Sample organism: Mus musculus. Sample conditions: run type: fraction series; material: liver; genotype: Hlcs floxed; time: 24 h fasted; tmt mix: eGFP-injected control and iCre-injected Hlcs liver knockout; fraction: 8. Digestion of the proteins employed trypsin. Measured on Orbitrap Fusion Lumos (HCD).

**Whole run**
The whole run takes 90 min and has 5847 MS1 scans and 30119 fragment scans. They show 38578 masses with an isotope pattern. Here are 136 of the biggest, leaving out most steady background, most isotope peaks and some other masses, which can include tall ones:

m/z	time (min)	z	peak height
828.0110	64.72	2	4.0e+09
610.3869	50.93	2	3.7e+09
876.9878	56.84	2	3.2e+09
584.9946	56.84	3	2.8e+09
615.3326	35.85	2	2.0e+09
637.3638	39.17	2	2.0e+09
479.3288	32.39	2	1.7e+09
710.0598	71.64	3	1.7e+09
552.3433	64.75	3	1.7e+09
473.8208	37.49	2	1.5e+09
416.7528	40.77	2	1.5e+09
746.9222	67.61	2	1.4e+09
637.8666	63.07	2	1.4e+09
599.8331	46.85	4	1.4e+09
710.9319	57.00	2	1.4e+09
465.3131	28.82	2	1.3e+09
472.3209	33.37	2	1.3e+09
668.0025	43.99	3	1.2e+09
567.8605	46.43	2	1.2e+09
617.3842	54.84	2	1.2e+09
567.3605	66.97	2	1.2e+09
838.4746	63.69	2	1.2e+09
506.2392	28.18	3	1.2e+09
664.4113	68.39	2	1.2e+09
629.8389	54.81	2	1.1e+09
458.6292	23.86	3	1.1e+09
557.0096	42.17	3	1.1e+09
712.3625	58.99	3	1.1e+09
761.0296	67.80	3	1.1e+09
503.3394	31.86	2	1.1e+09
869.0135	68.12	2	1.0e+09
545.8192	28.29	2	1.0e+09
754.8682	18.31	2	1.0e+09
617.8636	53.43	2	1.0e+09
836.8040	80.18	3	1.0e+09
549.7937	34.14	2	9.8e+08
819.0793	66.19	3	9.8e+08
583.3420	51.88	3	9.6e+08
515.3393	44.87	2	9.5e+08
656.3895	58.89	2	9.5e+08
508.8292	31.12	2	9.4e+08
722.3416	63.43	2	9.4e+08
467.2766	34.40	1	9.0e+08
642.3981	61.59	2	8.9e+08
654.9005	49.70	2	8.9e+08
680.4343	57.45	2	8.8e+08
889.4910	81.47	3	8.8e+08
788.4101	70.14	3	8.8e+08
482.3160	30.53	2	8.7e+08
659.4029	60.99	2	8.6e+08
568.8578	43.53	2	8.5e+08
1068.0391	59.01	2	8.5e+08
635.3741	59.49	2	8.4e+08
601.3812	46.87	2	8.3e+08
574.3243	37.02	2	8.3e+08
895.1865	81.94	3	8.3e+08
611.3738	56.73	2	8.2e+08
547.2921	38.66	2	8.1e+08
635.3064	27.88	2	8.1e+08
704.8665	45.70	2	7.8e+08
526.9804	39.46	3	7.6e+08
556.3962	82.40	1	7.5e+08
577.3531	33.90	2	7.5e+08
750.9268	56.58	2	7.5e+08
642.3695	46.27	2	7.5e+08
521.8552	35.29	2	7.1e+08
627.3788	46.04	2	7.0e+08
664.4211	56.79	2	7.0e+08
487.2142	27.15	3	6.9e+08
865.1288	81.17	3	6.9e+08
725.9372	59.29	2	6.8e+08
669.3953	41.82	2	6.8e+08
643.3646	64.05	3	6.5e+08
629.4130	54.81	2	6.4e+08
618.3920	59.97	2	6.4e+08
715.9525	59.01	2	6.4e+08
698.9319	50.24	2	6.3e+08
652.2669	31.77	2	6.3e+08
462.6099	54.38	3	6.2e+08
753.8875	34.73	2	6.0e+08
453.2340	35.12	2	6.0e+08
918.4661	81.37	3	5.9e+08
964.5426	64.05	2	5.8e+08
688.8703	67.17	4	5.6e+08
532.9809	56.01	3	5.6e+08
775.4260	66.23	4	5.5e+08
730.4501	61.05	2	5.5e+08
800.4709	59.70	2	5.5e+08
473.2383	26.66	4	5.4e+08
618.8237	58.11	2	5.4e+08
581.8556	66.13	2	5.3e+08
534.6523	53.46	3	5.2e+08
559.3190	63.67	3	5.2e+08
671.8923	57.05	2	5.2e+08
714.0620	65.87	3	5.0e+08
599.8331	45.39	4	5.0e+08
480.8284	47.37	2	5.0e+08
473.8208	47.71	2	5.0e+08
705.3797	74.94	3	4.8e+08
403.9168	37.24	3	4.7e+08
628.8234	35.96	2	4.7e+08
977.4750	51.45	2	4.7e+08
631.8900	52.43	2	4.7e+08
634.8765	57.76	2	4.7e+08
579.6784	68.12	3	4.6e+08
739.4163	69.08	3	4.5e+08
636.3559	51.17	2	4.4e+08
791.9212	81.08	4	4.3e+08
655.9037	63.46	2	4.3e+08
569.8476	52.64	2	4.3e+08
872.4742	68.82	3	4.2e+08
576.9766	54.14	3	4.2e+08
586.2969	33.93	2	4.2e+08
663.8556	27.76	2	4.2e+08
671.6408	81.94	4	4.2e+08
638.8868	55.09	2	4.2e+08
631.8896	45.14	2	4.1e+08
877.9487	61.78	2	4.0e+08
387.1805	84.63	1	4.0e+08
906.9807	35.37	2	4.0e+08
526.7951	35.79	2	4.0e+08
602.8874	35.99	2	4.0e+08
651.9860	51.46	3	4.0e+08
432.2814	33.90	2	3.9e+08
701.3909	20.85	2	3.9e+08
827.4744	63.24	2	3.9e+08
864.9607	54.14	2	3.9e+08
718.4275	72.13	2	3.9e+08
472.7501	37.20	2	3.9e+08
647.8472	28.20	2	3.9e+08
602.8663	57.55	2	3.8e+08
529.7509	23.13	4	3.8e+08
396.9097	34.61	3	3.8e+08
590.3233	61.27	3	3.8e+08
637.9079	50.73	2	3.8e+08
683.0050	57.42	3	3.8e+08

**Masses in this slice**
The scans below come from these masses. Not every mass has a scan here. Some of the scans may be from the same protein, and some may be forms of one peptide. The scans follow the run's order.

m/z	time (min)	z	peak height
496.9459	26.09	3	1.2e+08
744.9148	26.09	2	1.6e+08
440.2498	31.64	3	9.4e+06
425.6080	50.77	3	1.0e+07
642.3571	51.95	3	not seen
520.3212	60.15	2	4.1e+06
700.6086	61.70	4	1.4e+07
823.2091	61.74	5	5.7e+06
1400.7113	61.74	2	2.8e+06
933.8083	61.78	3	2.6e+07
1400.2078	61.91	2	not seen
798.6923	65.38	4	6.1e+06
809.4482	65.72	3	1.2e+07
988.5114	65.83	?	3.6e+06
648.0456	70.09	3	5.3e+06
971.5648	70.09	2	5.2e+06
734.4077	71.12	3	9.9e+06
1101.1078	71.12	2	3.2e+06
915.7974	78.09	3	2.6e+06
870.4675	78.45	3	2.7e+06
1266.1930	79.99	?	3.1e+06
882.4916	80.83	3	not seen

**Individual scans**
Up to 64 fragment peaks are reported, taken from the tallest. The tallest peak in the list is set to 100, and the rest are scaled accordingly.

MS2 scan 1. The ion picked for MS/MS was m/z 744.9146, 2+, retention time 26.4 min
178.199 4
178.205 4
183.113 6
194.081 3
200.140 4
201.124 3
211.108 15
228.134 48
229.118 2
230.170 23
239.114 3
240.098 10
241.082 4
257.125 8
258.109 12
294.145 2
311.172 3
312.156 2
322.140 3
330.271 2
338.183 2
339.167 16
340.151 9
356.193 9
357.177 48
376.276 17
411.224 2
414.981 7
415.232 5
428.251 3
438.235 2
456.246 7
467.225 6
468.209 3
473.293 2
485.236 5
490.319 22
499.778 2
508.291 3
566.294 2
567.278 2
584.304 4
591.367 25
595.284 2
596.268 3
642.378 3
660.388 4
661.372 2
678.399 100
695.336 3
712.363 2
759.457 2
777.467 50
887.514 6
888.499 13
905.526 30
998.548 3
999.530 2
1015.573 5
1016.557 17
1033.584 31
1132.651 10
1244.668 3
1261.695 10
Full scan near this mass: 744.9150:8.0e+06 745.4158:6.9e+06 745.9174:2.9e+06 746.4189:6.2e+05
Assigned peaks: y1 = 376.276, y2 = 490.319, y3 = 591.367, y4 = 678.399, y5 = 777.467, y6 = 905.526, y7 = 1033.584, y8 = 1132.651, y9 = 1261.695, b2 = 228.134, b3 = 357.177, b4 = 456.246, b5 = 584.304, b6 = 712.363, y2-NH3 = 473.293, y4-H2O = 660.388, y4-NH3 = 661.372, y5-H2O = 759.457, y6-H2O = 887.514, y6-NH3 = 888.499, y7-H2O = 1015.573, y7-NH3 = 1016.557, y7-H2O 2+ = 508.291, y9-NH3 = 1244.668, b2-NH3 = 211.108, b3-H2O = 339.167, b3-NH3 = 340.151, b4-H2O = 438.235, b5-H2O = 566.294, b5-NH3 = 567.278, b6-NH3 = 695.336, a2 = 200.140, a4 = 428.251, int(EV-CO) = 201.124, int(EV) = 229.118, int(QE-H2O) = 240.098, int(QQ) = 257.125, int(QE) = 258.109, int(VQQ) = 356.193, int(QEVQ) = 485.236, intact tag = 230.170
Possible peptides:
  VQEVQQVSTNK[TMT6plex] | 0.99
Protein: Fatty acid synthase (Fasn, P19096)

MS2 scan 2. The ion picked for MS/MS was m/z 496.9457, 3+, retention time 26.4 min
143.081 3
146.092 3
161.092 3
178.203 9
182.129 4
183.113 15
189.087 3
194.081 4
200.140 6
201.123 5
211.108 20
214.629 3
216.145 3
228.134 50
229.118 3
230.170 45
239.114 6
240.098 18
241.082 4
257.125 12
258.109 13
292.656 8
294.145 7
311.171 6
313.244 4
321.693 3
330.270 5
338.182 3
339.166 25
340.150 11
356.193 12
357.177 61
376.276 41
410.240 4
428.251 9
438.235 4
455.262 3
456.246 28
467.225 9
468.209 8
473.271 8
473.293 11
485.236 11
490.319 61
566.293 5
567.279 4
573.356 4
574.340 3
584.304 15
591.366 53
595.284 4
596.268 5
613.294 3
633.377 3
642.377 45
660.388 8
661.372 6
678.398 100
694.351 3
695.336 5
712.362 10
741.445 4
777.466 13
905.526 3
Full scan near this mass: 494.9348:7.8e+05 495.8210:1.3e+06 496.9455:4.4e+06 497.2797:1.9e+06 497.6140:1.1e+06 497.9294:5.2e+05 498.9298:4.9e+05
Same neutral mass as scan 1, at another charge and at about the same time. Recurring here: scan 1's b5, b6, y1, y2, y3, y4, y5 and y6.
Assigned peaks: y1 = 376.276, y2 = 490.319, y3 = 591.366, y4 = 678.398, y5 = 777.466, y6 = 905.526, b2 = 228.134, b3 = 357.177, b4 = 456.246, b5 = 584.304, b6 = 712.362, y2-NH3 = 473.293, y3-H2O = 573.356, y3-NH3 = 574.340, y4-H2O = 660.388, y4-NH3 = 661.372, b2-NH3 = 211.108, b3-H2O = 339.166, b3-NH3 = 340.150, b4-H2O = 438.235, b5-H2O = 566.293, b5-NH3 = 567.279, b6-H2O = 694.351, b6-NH3 = 695.336, a2 = 200.140, a4 = 428.251, int(ST-CO) = 161.092, int(ST) = 189.087, int(EV-CO) = 201.123, int(EV) = 229.118, int(QE-H2O) = 240.098, int(QQ) = 257.125, int(QE) = 258.109, int(VQQ) = 356.193, int(VQQV) = 455.262, int(QEVQ) = 485.236, intact tag = 230.170
Possible peptides:
  VQEVQQVSTNK[TMT6plex] | 0.99
Protein: Fatty acid synthase (Fasn, P19096)

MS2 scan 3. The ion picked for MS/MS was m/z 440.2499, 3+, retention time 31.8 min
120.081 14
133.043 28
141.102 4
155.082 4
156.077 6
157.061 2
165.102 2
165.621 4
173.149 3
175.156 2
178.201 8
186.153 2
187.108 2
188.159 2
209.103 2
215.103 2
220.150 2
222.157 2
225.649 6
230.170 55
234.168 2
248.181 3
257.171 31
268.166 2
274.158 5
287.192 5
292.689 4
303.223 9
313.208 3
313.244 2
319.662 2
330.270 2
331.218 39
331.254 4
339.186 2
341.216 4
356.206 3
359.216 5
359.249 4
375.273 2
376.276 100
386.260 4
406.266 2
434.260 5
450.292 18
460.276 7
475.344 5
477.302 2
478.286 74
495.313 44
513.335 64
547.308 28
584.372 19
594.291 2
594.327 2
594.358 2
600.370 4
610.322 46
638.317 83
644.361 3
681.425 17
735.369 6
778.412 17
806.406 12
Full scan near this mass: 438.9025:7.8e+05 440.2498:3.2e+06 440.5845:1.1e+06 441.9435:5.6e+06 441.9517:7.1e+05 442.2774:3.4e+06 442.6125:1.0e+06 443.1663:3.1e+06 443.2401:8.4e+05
Assigned peaks: y1 = 376.276, y2 = 513.335, y2 2+ = 257.171, y3 = 584.372, y3 2+ = 292.689, y4 = 681.425, y4 2+ = 341.216, b1 = 331.218, b2 = 478.286, b3 = 638.317, b4 = 735.369, b5 = 806.406, y1-NH3 = 359.249, b2-H2O = 460.276, a1 = 303.223, a2 = 450.292, a3 = 610.322, a5 = 778.412, int(AH) = 209.103, immonium F = 120.081, immonium C(cam) = 133.043, intact tag = 230.170
Possible peptides:
  [TMT6plex]-TFC[Carbamidomethyl]PAHK[TMT6plex] | 0.99
Protein: Fatty acid synthase (Fasn, P19096)

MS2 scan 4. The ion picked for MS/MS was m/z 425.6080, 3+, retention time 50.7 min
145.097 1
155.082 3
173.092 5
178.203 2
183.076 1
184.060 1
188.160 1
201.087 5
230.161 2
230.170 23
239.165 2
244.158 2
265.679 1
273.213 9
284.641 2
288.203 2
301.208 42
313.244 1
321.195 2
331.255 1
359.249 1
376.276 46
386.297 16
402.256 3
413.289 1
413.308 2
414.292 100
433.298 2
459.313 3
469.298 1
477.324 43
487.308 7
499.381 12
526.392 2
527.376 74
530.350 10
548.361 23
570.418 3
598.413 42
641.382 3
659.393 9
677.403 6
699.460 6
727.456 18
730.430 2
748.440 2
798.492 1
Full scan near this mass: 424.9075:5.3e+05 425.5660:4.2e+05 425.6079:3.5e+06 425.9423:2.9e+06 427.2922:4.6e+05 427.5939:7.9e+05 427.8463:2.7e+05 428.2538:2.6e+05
Assigned peaks: y1 = 376.276, y2 = 477.324, y2 2+ = 239.165, y3 = 548.361, y4 = 677.403, y5 = 748.440, b1 = 301.208, b2 = 414.292, b3 = 527.376, b4 = 598.413, b5 = 727.456, b6 = 798.492, y1-NH3 = 359.249, y2-H2O = 459.313, y2-H2O 2+ = 230.161, y3-H2O = 530.350, y3-H2O 2+ = 265.679, y4-H2O = 659.393, y5-H2O = 730.430, a1 = 273.213, a2 = 386.297, a3 = 499.381, a4 = 570.418, a5 = 699.460, int(AT-CO) = 145.097, int(AT-H2O) = 155.082, int(AT) = 173.092, int(AE-H2O) = 183.076, int(AE) = 201.087, intact tag = 230.170
Possible peptides:
  [TMT6plex]-ALIAEATK[TMT6plex] | 0.99
Protein: Fatty acid synthase (Fasn, P19096)

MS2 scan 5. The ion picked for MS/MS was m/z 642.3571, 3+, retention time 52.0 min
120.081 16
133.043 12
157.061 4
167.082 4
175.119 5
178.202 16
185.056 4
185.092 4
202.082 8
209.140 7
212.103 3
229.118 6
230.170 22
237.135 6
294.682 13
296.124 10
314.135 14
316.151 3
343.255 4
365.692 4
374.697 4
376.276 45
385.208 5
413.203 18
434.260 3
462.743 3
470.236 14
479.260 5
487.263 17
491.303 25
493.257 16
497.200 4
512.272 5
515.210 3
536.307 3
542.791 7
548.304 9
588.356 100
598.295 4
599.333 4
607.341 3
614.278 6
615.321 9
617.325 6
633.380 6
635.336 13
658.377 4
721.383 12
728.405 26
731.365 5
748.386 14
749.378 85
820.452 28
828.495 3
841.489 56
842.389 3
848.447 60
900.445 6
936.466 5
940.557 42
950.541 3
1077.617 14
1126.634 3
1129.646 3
Assigned peaks: y1 = 175.119, y4 = 487.263, y5 = 615.321, y6 = 728.405, y7 = 841.489, y8 = 940.557, y9 = 1077.617, b2 = 434.260, b4 = 548.304, b5 = 635.336, b6 = 749.378, b7 = 848.447, b8 2+ = 493.257, b9 2+ = 542.791, b10 2+ = 599.333, y4-NH3 = 470.236, y5-NH3 = 598.295, b5-H2O = 617.325, b6-H2O = 731.365, a5 = 607.341, a6 = 721.383, a7 = 820.452, int(SN) = 202.082, int(VH-CO) = 209.140, int(PN) = 212.103, int(VH) = 237.135, immonium F = 120.081, intact tag = 230.170
Possible peptides:
  [TMT6plex]-GFGGSNVHVILQPNTR | 0.99
Protein: Fatty acid synthase (Fasn, P19096)

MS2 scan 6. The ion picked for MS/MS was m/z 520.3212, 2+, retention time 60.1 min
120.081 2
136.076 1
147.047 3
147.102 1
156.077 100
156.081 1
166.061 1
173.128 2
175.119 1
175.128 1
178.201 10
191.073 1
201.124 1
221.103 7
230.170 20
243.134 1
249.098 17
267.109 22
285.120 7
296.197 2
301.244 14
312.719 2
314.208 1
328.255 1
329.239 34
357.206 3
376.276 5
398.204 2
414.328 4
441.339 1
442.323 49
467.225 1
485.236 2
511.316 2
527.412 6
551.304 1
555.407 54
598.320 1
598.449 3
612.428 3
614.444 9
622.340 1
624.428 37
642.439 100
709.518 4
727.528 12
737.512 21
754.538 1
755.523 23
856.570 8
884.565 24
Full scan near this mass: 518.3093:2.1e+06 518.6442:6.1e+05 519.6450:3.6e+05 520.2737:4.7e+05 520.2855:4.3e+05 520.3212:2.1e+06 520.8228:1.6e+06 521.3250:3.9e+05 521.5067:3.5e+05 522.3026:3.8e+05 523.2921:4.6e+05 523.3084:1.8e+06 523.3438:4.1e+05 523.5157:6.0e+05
Assigned peaks: y1 = 156.077, y2 = 285.120, y3 = 398.204, y4 = 485.236, y5 = 598.320, b1 = 329.239, b2 = 442.323, b3 = 555.407, b4 = 642.439, b5 = 755.523, b6 = 884.565, y2-H2O = 267.109, y4-H2O = 467.225, b4-H2O = 624.428, b5-H2O = 737.512, a1 = 301.244, a2 = 414.328, a3 = 527.412, a4 = 614.444, a5 = 727.528, a6 = 856.570, parent-H2O 2+ = 511.316, int(LS-CO) = 173.128, int(LS) = 201.124, int(LE) = 243.134, int(LLS-H2O) = 296.197, int(LLS) = 314.208, intact tag = 230.170
Possible peptides:
  [TMT6plex]-VLLSLEH | 0.99
Protein: Fatty acid synthase (Fasn, P19096)

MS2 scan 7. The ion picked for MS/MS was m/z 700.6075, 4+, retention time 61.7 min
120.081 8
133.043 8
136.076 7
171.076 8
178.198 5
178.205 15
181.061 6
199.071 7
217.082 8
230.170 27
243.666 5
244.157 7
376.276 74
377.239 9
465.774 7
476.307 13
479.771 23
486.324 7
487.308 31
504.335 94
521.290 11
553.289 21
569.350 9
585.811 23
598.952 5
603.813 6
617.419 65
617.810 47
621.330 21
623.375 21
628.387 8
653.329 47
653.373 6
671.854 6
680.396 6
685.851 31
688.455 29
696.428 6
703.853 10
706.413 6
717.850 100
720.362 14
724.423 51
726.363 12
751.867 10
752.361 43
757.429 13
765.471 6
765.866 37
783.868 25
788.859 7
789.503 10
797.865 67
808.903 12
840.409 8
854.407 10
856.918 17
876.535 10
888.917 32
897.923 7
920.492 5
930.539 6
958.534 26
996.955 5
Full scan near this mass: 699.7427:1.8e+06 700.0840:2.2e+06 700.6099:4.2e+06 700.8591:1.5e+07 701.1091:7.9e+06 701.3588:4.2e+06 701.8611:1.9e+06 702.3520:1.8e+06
Assigned peaks: y1 = 376.276, y2 = 504.335, y3 = 617.419, y4 = 688.455, y5 = 789.503, y6 = 876.535, b1 = 377.239, b2 = 476.307, b3 = 623.375, b4 = 724.423, b6 = 958.534, b6 2+ = 479.771, b7 2+ = 553.289, b8 2+ = 617.810, b9 2+ = 653.329, b10 2+ = 717.850, b11 2+ = 797.865, b12 2+ = 854.407, b13 2+ = 897.923, y2-H2O = 486.324, y2-NH3 = 487.308, y2-NH3 2+ = 244.157, b4-H2O = 706.413, b11-H2O 2+ = 788.859, b13-H2O 2+ = 888.917, b15-H2O 2+ = 996.955, a4 = 696.428, a6 = 930.539, int(SE-H2O) = 199.071, int(SE) = 217.082, immonium F = 120.081, immonium C(cam) = 133.043, intact tag = 230.170
Possible peptides:
  [TMT6plex]-FVFTPHM[Oxidation]EAEC[Carbamidomethyl]LSESTALQK[TMT6plex] | 0.99
Protein: Fatty acid synthase (Fasn, P19096)

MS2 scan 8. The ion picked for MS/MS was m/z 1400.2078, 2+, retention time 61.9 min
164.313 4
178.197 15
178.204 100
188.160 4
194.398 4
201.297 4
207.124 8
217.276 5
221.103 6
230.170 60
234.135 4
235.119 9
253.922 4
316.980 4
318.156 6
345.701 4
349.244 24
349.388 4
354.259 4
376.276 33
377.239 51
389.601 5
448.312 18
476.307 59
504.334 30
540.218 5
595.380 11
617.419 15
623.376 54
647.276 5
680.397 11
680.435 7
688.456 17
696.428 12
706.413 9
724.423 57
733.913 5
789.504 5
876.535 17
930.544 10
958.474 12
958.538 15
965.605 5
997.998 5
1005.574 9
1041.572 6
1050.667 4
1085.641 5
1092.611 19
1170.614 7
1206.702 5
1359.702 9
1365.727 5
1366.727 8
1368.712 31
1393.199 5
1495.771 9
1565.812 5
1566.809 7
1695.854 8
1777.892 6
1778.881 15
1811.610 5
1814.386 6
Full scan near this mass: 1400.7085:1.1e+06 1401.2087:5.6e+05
The same neutral mass as scan 7, at another charge and at about the same time. Shared peaks include that scan's b4, b6, y1, y2, y3, y4, y5 and y6.
Assigned peaks: y1 = 376.276, y2 = 504.334, y3 = 617.419, y4 = 688.456, y5 = 789.504, y6 = 876.535, y7 = 1005.574, y8 = 1092.611, y10 = 1365.727, y12 = 1565.812, b1 = 377.239, b2 = 476.307, b3 = 623.376, b4 = 724.423, b6 = 958.538, y14-CH4SO = 1777.892, b4-H2O = 706.413, b7-CH4SO = 1041.572, b8-CH4SO = 1170.614, a1 = 349.244, a2 = 448.312, a3 = 595.380, a4 = 696.428, a6 = 930.544, int(PH-CO) = 207.124, int(PH) = 235.119, intact tag = 230.170, y10 13C = 1366.727, y12 13C = 1566.809
Possible peptides:
  [TMT6plex]-FVFTPHM[Oxidation]EAEC[Carbamidomethyl]LSESTALQK[TMT6plex] | 0.99
Protein: Fatty acid synthase (Fasn, P19096)

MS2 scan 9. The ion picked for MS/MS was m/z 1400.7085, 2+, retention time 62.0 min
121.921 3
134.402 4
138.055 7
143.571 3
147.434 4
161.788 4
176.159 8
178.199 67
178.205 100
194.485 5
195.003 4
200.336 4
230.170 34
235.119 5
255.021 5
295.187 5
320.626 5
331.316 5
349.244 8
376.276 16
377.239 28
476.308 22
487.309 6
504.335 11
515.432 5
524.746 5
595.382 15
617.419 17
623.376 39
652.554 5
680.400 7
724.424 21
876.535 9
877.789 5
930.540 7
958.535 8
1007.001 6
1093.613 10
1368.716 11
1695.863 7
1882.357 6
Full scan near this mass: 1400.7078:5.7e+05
Assigned peaks: y1 = 376.276, y2 = 504.335, y3 = 617.419, y6 = 876.535, b1 = 377.239, b2 = 476.308, b3 = 623.376, b4 = 724.424, b6 = 958.535, y2-NH3 = 487.309, a1 = 349.244, a3 = 595.382, a6 = 930.540, intact tag = 230.170
Possible peptides:
  [TMT6plex]-FVFTPHM[Oxidation]EAEC[Carbamidomethyl]LSESTALQK[TMT6plex] selected as M+1 | 0.90
Protein: Fatty acid synthase (Fasn, P19096)

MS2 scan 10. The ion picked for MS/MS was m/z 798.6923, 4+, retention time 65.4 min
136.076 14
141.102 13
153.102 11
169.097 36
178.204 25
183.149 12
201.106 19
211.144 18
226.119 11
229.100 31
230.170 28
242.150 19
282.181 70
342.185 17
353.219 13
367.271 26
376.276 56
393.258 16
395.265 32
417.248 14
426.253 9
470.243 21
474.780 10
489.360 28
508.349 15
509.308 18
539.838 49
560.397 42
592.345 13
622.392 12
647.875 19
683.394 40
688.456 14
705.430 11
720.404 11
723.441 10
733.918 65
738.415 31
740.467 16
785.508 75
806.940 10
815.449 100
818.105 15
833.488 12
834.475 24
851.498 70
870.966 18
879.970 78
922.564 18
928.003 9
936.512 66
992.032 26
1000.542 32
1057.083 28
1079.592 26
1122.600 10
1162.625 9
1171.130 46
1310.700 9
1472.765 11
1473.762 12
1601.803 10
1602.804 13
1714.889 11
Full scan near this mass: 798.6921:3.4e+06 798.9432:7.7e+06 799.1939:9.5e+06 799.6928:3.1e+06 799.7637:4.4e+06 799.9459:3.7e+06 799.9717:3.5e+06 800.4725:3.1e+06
Assigned peaks: y1 = 376.276, y2 = 489.360, y3 = 560.397, y4 = 688.456, y5 = 785.508, y5 2+ = 393.258, y6 = 922.564, y7 2+ = 539.838, y9 2+ = 647.875, y10 2+ = 683.394, y11 2+ = 733.918, y12 2+ = 815.449, y13 2+ = 879.970, y14 2+ = 936.512, y15 2+ = 1000.542, y16 2+ = 1057.083, y17 2+ = 1122.600, y18 2+ = 1171.130, b2 = 211.144, b3 = 282.181, b4 = 395.265, b5 = 508.349, b6 = 622.392, b7 = 723.441, b8 = 851.498, b10 = 1079.592, y12-NH3 2+ = 806.940, y13-H2O 2+ = 870.966, y14-NH3 2+ = 928.003, y15-NH3 2+ = 992.032, y18-NH3 2+ = 1162.625, b7-H2O = 705.430, b8-H2O = 833.488, b8-NH3 = 834.475, a2 = 183.149, a4 = 367.271, int(PA-CO) = 141.102, int(PA) = 169.097, int(PM-CO) = 201.106, int(QP) = 226.119, int(PM) = 229.100, int(LQ) = 242.150, int(PML) = 342.185, int(QPML) = 470.243, int(PALLN) = 509.308, immonium Y = 136.076, intact tag = 230.170
Possible peptides:
  IPALLNTQPMLQLEYTATDRHPQALK[TMT6plex] | 0.90
  PIALLNTQPMLQLEYTATDRHPQALK[TMT6plex] | 0.10
Protein: Fatty acid synthase (Fasn, P19096)

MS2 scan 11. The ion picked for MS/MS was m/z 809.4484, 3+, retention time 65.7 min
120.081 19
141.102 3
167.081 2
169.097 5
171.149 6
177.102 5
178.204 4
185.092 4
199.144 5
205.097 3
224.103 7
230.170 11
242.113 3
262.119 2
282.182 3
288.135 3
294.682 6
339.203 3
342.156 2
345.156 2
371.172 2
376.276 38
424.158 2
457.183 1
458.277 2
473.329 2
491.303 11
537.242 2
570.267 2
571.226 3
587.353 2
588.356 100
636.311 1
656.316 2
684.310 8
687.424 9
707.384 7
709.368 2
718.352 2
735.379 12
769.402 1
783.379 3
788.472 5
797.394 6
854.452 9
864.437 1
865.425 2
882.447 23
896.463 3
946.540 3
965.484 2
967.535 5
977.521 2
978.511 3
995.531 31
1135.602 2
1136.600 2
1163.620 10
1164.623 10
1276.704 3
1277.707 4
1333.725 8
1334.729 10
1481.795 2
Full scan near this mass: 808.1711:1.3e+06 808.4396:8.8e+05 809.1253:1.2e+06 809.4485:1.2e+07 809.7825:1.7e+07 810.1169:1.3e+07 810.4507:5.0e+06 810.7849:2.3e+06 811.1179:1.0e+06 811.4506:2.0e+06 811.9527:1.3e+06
Assigned peaks: y1 = 376.276, y2 = 491.303, y3 = 588.356, y3 2+ = 294.682, y4 = 687.424, y5 = 788.472, y7 = 946.540, b2 = 199.144, b7 = 735.379, b8 = 882.447, b9 = 995.531, b11 = 1163.620, b12 = 1276.704, b13 = 1333.725, b7-NH3 = 718.352, b8-H2O = 864.437, b8-NH3 = 865.425, b9-H2O = 977.521, b9-NH3 = 978.511, a2 = 171.149, a7 = 707.384, a8 = 854.452, a9 = 967.535, int(PA-CO) = 141.102, int(PA) = 169.097, int(GF-CO) = 177.102, int(GF) = 205.097, int(GFG) = 262.119, int(IPA) = 282.182, int(PALG) = 339.203, int(GHF) = 342.156, int(NDGH) = 424.158, int(DGHF) = 457.183, immonium F = 120.081, intact tag = 230.170, b11 13C = 1164.623, b12 13C = 1277.707, b13 13C = 1334.729
Possible peptides:
  VVLNDGHFIPALGFGTTVPDK[TMT6plex] | 0.99
Protein: 3-alpha-hydroxysteroid dehydrogenase type 1 (Akr1c14, Q91WT7)

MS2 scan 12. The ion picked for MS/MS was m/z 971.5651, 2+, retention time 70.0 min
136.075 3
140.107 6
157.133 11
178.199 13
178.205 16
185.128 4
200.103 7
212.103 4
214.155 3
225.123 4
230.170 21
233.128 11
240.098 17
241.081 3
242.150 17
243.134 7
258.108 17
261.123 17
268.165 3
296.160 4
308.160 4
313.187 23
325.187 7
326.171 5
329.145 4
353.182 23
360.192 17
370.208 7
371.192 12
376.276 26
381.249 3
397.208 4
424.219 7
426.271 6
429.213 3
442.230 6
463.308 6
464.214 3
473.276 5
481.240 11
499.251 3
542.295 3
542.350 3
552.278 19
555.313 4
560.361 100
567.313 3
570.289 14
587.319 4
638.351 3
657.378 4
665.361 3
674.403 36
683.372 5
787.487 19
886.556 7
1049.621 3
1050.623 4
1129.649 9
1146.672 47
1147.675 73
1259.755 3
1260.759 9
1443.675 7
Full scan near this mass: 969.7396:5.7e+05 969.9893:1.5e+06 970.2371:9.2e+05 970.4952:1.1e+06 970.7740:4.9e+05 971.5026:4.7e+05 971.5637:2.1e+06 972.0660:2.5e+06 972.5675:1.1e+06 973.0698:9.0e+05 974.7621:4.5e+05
Assigned peaks: y1 = 376.276, y2 = 463.308, y3 = 560.361, y4 = 674.403, y5 = 787.487, y6 = 886.556, y7 = 1049.621, y8 = 1146.672, y9 = 1259.755, b2 = 258.108, b3 = 371.192, b4 = 499.251, b5 = 570.289, b6 = 683.372, y3-H2O = 542.350, y4-NH3 = 657.378, y8-NH3 = 1129.649, b2-H2O = 240.098, b2-NH3 = 241.081, b3-H2O = 353.182, b4-H2O = 481.240, b5-H2O = 552.278, b6-H2O = 665.361, a5 = 542.295, int(AL-CO) = 157.133, int(AL) = 185.128, int(QA) = 200.103, int(NP) = 212.103, int(QL-CO) = 214.155, int(PY-CO) = 233.128, int(QL) = 242.150, int(PY) = 261.123, int(LQA) = 313.187, int(LNP) = 325.187, int(PYV) = 360.192, int(QLQ) = 370.208, int(LQAL) = 426.271, int(IPYV) = 473.276, int(PYVLN) = 587.319, immonium Y = 136.075, intact tag = 230.170, y7 13C = 1050.623
Possible peptides:
  EQLQALIPYVLNPSK[TMT6plex] | 0.99
Protein: Atlastin-3 (Atl3, Q91YH5)

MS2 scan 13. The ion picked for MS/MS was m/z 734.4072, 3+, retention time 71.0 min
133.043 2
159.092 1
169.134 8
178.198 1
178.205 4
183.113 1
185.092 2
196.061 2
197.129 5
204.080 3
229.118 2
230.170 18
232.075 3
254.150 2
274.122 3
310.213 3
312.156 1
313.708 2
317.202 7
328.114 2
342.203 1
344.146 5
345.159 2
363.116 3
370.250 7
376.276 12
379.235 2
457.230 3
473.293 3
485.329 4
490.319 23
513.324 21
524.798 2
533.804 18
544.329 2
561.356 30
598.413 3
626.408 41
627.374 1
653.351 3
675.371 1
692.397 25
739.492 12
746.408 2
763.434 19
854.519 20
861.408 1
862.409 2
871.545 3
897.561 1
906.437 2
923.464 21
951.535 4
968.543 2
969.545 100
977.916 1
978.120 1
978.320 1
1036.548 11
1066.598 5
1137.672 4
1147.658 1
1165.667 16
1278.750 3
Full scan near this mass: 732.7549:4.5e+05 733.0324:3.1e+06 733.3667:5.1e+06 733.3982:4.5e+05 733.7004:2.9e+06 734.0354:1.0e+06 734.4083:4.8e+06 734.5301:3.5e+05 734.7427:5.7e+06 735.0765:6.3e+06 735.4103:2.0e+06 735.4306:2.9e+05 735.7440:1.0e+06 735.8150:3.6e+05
Assigned peaks: y1 = 376.276, y2 = 490.319, y3 = 561.356, y4 = 692.397, y5 = 763.434, y6 = 923.464, y7 = 1036.548, b1 = 317.202, b3 = 513.324, b4 = 626.408, b5 = 739.492, b6 = 854.519, b7 = 969.545, b8 = 1066.598, b9 = 1165.667, b10 = 1278.750, y2-NH3 = 473.293, y3-NH3 = 544.329, y4-NH3 = 675.371, y5-NH3 = 746.408, y6-NH3 = 906.437, b7-H2O = 951.535, b9-H2O = 1147.658, a3 = 485.329, a4 = 598.413, a9 = 1137.672, int(PV-CO) = 169.134, int(PV) = 197.129, int(C[Carbamidomethyl]A-CO) = 204.080, int(LD) = 229.118, int(C[Carbamidomethyl]A) = 232.075, int(LC[Carbamidomethyl]) = 274.122, int(PVL) = 310.213, int(DPV) = 312.156, int(DDP) = 328.114, int(LLD) = 342.203, int(LDD) = 344.146, int(LC[Carbamidomethyl]A) = 345.159, int(C[Carbamidomethyl]AM) = 363.116, int(LLDD) = 457.230, int(PVLLDD) = 653.351, immonium C(cam) = 133.043, intact tag = 230.170
Possible peptides:
  [TMT6plex]-SPVLLDDPVLC[Carbamidomethyl]AMANK[TMT6plex] | 0.99
Protein: 3-alpha-hydroxysteroid dehydrogenase type 1 (Akr1c14, Q91WT7)

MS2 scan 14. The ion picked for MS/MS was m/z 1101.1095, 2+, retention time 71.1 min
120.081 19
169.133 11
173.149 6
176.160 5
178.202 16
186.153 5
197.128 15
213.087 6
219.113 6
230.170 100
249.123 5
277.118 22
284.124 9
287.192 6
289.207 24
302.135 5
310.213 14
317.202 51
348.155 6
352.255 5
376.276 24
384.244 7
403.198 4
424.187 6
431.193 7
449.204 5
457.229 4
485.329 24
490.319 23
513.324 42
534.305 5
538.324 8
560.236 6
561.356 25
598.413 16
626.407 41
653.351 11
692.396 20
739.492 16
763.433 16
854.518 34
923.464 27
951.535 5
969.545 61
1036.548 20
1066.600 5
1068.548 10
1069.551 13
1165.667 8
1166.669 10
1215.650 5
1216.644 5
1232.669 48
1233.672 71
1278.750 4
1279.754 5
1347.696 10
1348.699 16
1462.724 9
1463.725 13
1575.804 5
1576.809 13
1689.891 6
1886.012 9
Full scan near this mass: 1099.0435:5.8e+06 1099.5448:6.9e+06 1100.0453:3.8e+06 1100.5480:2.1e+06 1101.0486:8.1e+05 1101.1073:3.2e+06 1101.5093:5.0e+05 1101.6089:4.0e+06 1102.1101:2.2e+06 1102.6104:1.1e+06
The same neutral mass as scan 13, at another charge and at about the same time. Shared peaks include scan 13's b10, y1, y2, y3, y4, y5, y6 and y7.
Assigned peaks: y1 = 376.276, y2 = 490.319, y3 = 561.356, y4 = 692.396, y5 = 763.433, y6 = 923.464, y7 = 1036.548, y9 = 1232.669, y10 = 1347.696, y11 = 1462.724, y12 = 1575.804, b1 = 317.202, b3 = 513.324, b4 = 626.407, b5 = 739.492, b6 = 854.518, b7 = 969.545, b8 = 1066.600, b9 = 1165.667, b10 = 1278.750, y9-NH3 = 1215.650, b7-H2O = 951.535, a1 = 289.207, a3 = 485.329, a4 = 598.413, int(PV-CO) = 169.133, int(PV) = 197.128, int(DP) = 213.087, int(PVL) = 310.213, int(LLDD) = 457.229, int(PVLLD) = 538.324, int(PVLLDD) = 653.351, intact tag = 230.170, b9 13C = 1166.669, y9-NH3 13C = 1216.644, y9 13C = 1233.672, b10 13C = 1279.754, y10 13C = 1348.699, y11 13C = 1463.725
Possible peptides:
  [TMT6plex]-SPVLLDDPVLC[Carbamidomethyl]AMANK[TMT6plex] | 0.99
Protein: 3-alpha-hydroxysteroid dehydrogenase type 1 (Akr1c14, Q91WT7)

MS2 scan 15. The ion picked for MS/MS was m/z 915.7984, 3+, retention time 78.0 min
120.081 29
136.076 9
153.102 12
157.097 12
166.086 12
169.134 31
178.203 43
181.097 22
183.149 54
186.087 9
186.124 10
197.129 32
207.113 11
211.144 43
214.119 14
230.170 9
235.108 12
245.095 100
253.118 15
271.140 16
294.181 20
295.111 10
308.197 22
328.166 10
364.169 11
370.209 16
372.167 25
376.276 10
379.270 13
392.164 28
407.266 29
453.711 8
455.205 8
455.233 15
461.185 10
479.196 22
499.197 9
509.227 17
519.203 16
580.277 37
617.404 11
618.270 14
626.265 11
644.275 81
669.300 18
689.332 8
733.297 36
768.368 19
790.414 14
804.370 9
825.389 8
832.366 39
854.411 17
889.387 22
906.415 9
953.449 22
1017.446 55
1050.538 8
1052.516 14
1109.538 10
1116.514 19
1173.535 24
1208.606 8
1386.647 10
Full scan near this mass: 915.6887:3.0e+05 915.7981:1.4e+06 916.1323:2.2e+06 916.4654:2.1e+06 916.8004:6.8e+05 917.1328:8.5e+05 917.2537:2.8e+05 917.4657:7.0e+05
Assigned peaks: -
Possible peptides: unidentified

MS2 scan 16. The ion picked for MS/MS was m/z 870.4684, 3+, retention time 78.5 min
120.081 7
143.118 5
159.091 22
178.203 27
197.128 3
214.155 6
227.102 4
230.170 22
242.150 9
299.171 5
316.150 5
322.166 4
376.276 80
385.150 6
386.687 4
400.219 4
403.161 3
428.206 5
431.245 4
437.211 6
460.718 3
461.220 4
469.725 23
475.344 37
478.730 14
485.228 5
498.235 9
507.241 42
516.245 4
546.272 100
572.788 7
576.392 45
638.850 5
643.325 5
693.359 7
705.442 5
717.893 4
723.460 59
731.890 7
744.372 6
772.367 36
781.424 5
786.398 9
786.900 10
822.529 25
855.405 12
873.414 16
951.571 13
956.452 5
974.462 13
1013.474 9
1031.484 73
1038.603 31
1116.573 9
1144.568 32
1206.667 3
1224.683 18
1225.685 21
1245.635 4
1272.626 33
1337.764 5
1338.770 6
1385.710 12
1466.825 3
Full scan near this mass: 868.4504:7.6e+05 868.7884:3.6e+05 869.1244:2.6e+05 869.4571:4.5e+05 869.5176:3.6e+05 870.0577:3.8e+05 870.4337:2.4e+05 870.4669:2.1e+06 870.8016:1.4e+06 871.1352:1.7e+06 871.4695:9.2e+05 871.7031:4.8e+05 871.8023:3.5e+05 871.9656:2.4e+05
Assigned peaks: y1 = 376.276, y2 = 475.344, y3 = 576.392, y4 = 723.460, y5 = 822.529, y6 = 951.571, y7 = 1038.603, y8 = 1224.683, y9 = 1337.764, b3 = 431.245, b4 = 546.272, b5 = 643.325, b6 = 772.367, b7 = 873.414, b8 = 974.462, b9 = 1031.484, b10 = 1144.568, b11 = 1272.626, b12 = 1385.710, y8-H2O = 1206.667, b7-H2O = 855.405, b8-H2O = 956.452, b9-H2O = 1013.474, a6 = 744.372, a10 = 1116.573, int(IQ-CO) = 214.155, int(PE) = 227.102, int(IQ) = 242.150, int(GIQ) = 299.171, int(SEV) = 316.150, int(WSE-H2O) = 385.150, int(TGIQ) = 400.219, int(WSE) = 403.161, int(IWSE) = 516.245, immonium F = 120.081, immonium W = 159.091, intact tag = 230.170, y8 13C = 1225.685, y9 13C = 1338.770
Possible peptides:
  [TMT6plex]-GGSDPETTGIQIWSEVFTVK[TMT6plex] | 0.99
Protein: Atlastin-3 (Atl3, Q91YH5)

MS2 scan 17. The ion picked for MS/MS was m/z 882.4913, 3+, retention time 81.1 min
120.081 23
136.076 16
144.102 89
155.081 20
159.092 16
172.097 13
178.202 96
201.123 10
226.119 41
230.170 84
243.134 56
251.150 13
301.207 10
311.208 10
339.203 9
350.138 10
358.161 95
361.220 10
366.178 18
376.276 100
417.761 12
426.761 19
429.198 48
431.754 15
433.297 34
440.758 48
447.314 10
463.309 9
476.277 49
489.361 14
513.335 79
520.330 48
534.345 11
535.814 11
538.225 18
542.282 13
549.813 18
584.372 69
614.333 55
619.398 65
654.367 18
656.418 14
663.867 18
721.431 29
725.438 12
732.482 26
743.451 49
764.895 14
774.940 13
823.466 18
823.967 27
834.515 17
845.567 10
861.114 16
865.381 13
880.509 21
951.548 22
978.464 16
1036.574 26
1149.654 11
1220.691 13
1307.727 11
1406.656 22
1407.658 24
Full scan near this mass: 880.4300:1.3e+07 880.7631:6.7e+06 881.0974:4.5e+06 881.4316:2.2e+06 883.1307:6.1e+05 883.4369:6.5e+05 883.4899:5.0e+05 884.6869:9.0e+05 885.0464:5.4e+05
Assigned peaks: y1 = 376.276, y2 = 433.297, y3 = 520.330, y4 = 619.398, y5 = 732.482, y6 = 845.567, b4 = 656.418, b5 = 743.451, b6 = 880.509, b6 2+ = 440.758, b7 = 951.548, b7 2+ = 476.277, b8 2+ = 549.813, b9 2+ = 614.333, b10 2+ = 663.867, b12 2+ = 764.895, b5-H2O = 725.438, b6-H2O 2+ = 431.754, immonium F = 120.081, intact tag = 230.170
Possible peptides:
  [TMT6plex]-LLEASHAFEVSDTGNLIVSGK[TMT6plex] | 0.99
Protein: Fatty acid synthase (Fasn, P19096)

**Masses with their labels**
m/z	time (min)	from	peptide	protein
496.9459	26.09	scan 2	VQEVQQVSTNK[TMT6plex]	Fasn
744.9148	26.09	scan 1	VQEVQQVSTNK[TMT6plex]	Fasn
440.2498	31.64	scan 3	[TMT6plex]-TFC[Carbamidomethyl]PAHK[TMT6plex]	Fasn
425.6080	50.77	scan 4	[TMT6plex]-ALIAEATK[TMT6plex]	Fasn
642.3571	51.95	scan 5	[TMT6plex]-GFGGSNVHVILQPNTR	Fasn
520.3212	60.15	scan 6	[TMT6plex]-VLLSLEH	Fasn
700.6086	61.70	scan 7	[TMT6plex]-FVFTPHM[Oxidation]EAEC[Carbamidomethyl]LSESTALQK[TMT6plex]	Fasn
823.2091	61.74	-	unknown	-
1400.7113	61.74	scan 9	[TMT6plex]-FVFTPHM[Oxidation]EAEC[Carbamidomethyl]LSESTALQK[TMT6plex] selected as M+1	Fasn
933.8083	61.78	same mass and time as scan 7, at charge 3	[TMT6plex]-FVFTPHM[Oxidation]EAEC[Carbamidomethyl]LSESTALQK[TMT6plex]	Fasn
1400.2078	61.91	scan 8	[TMT6plex]-FVFTPHM[Oxidation]EAEC[Carbamidomethyl]LSESTALQK[TMT6plex]	Fasn
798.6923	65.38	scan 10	IPALLNTQPMLQLEYTATDRHPQALK[TMT6plex]	Fasn
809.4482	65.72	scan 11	VVLNDGHFIPALGFGTTVPDK[TMT6plex]	Akr1c14
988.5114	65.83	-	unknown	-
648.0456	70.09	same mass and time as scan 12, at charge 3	EQLQALIPYVLNPSK[TMT6plex]	Atl3
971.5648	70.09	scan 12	EQLQALIPYVLNPSK[TMT6plex]	Atl3
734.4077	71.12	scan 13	[TMT6plex]-SPVLLDDPVLC[Carbamidomethyl]AMANK[TMT6plex]	Akr1c14
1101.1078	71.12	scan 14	[TMT6plex]-SPVLLDDPVLC[Carbamidomethyl]AMANK[TMT6plex]	Akr1c14
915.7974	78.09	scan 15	unknown	-
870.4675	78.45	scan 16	[TMT6plex]-GGSDPETTGIQIWSEVFTVK[TMT6plex]	Atl3
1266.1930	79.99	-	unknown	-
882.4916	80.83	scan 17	[TMT6plex]-LLEASHAFEVSDTGNLIVSGK[TMT6plex]	Fasn

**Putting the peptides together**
- Scans 1, 2, 3, 4, 5, 6, 7, 8, 9, 10 and 17: 8 peptides of Fatty acid synthase (Fasn, P19096). These scans cover residues 344-350, 394-409, 479-489, 937-957, 1118-1137, 1251-1276, 1872-1878 and 1947-1954 of its 2504 residues.
- Scans 11, 13 and 14: 2 peptides of 3-alpha-hydroxysteroid dehydrogenase type 1 (Akr1c14, Q91WT7). These scans cover residues 8-28 and 232-247 of its 323 residues.
- Scans 12 and 16: 2 peptides of Atlastin-3 (Atl3, Q91YH5). These scans cover residues 110-129 and 291-305 of its 541 residues.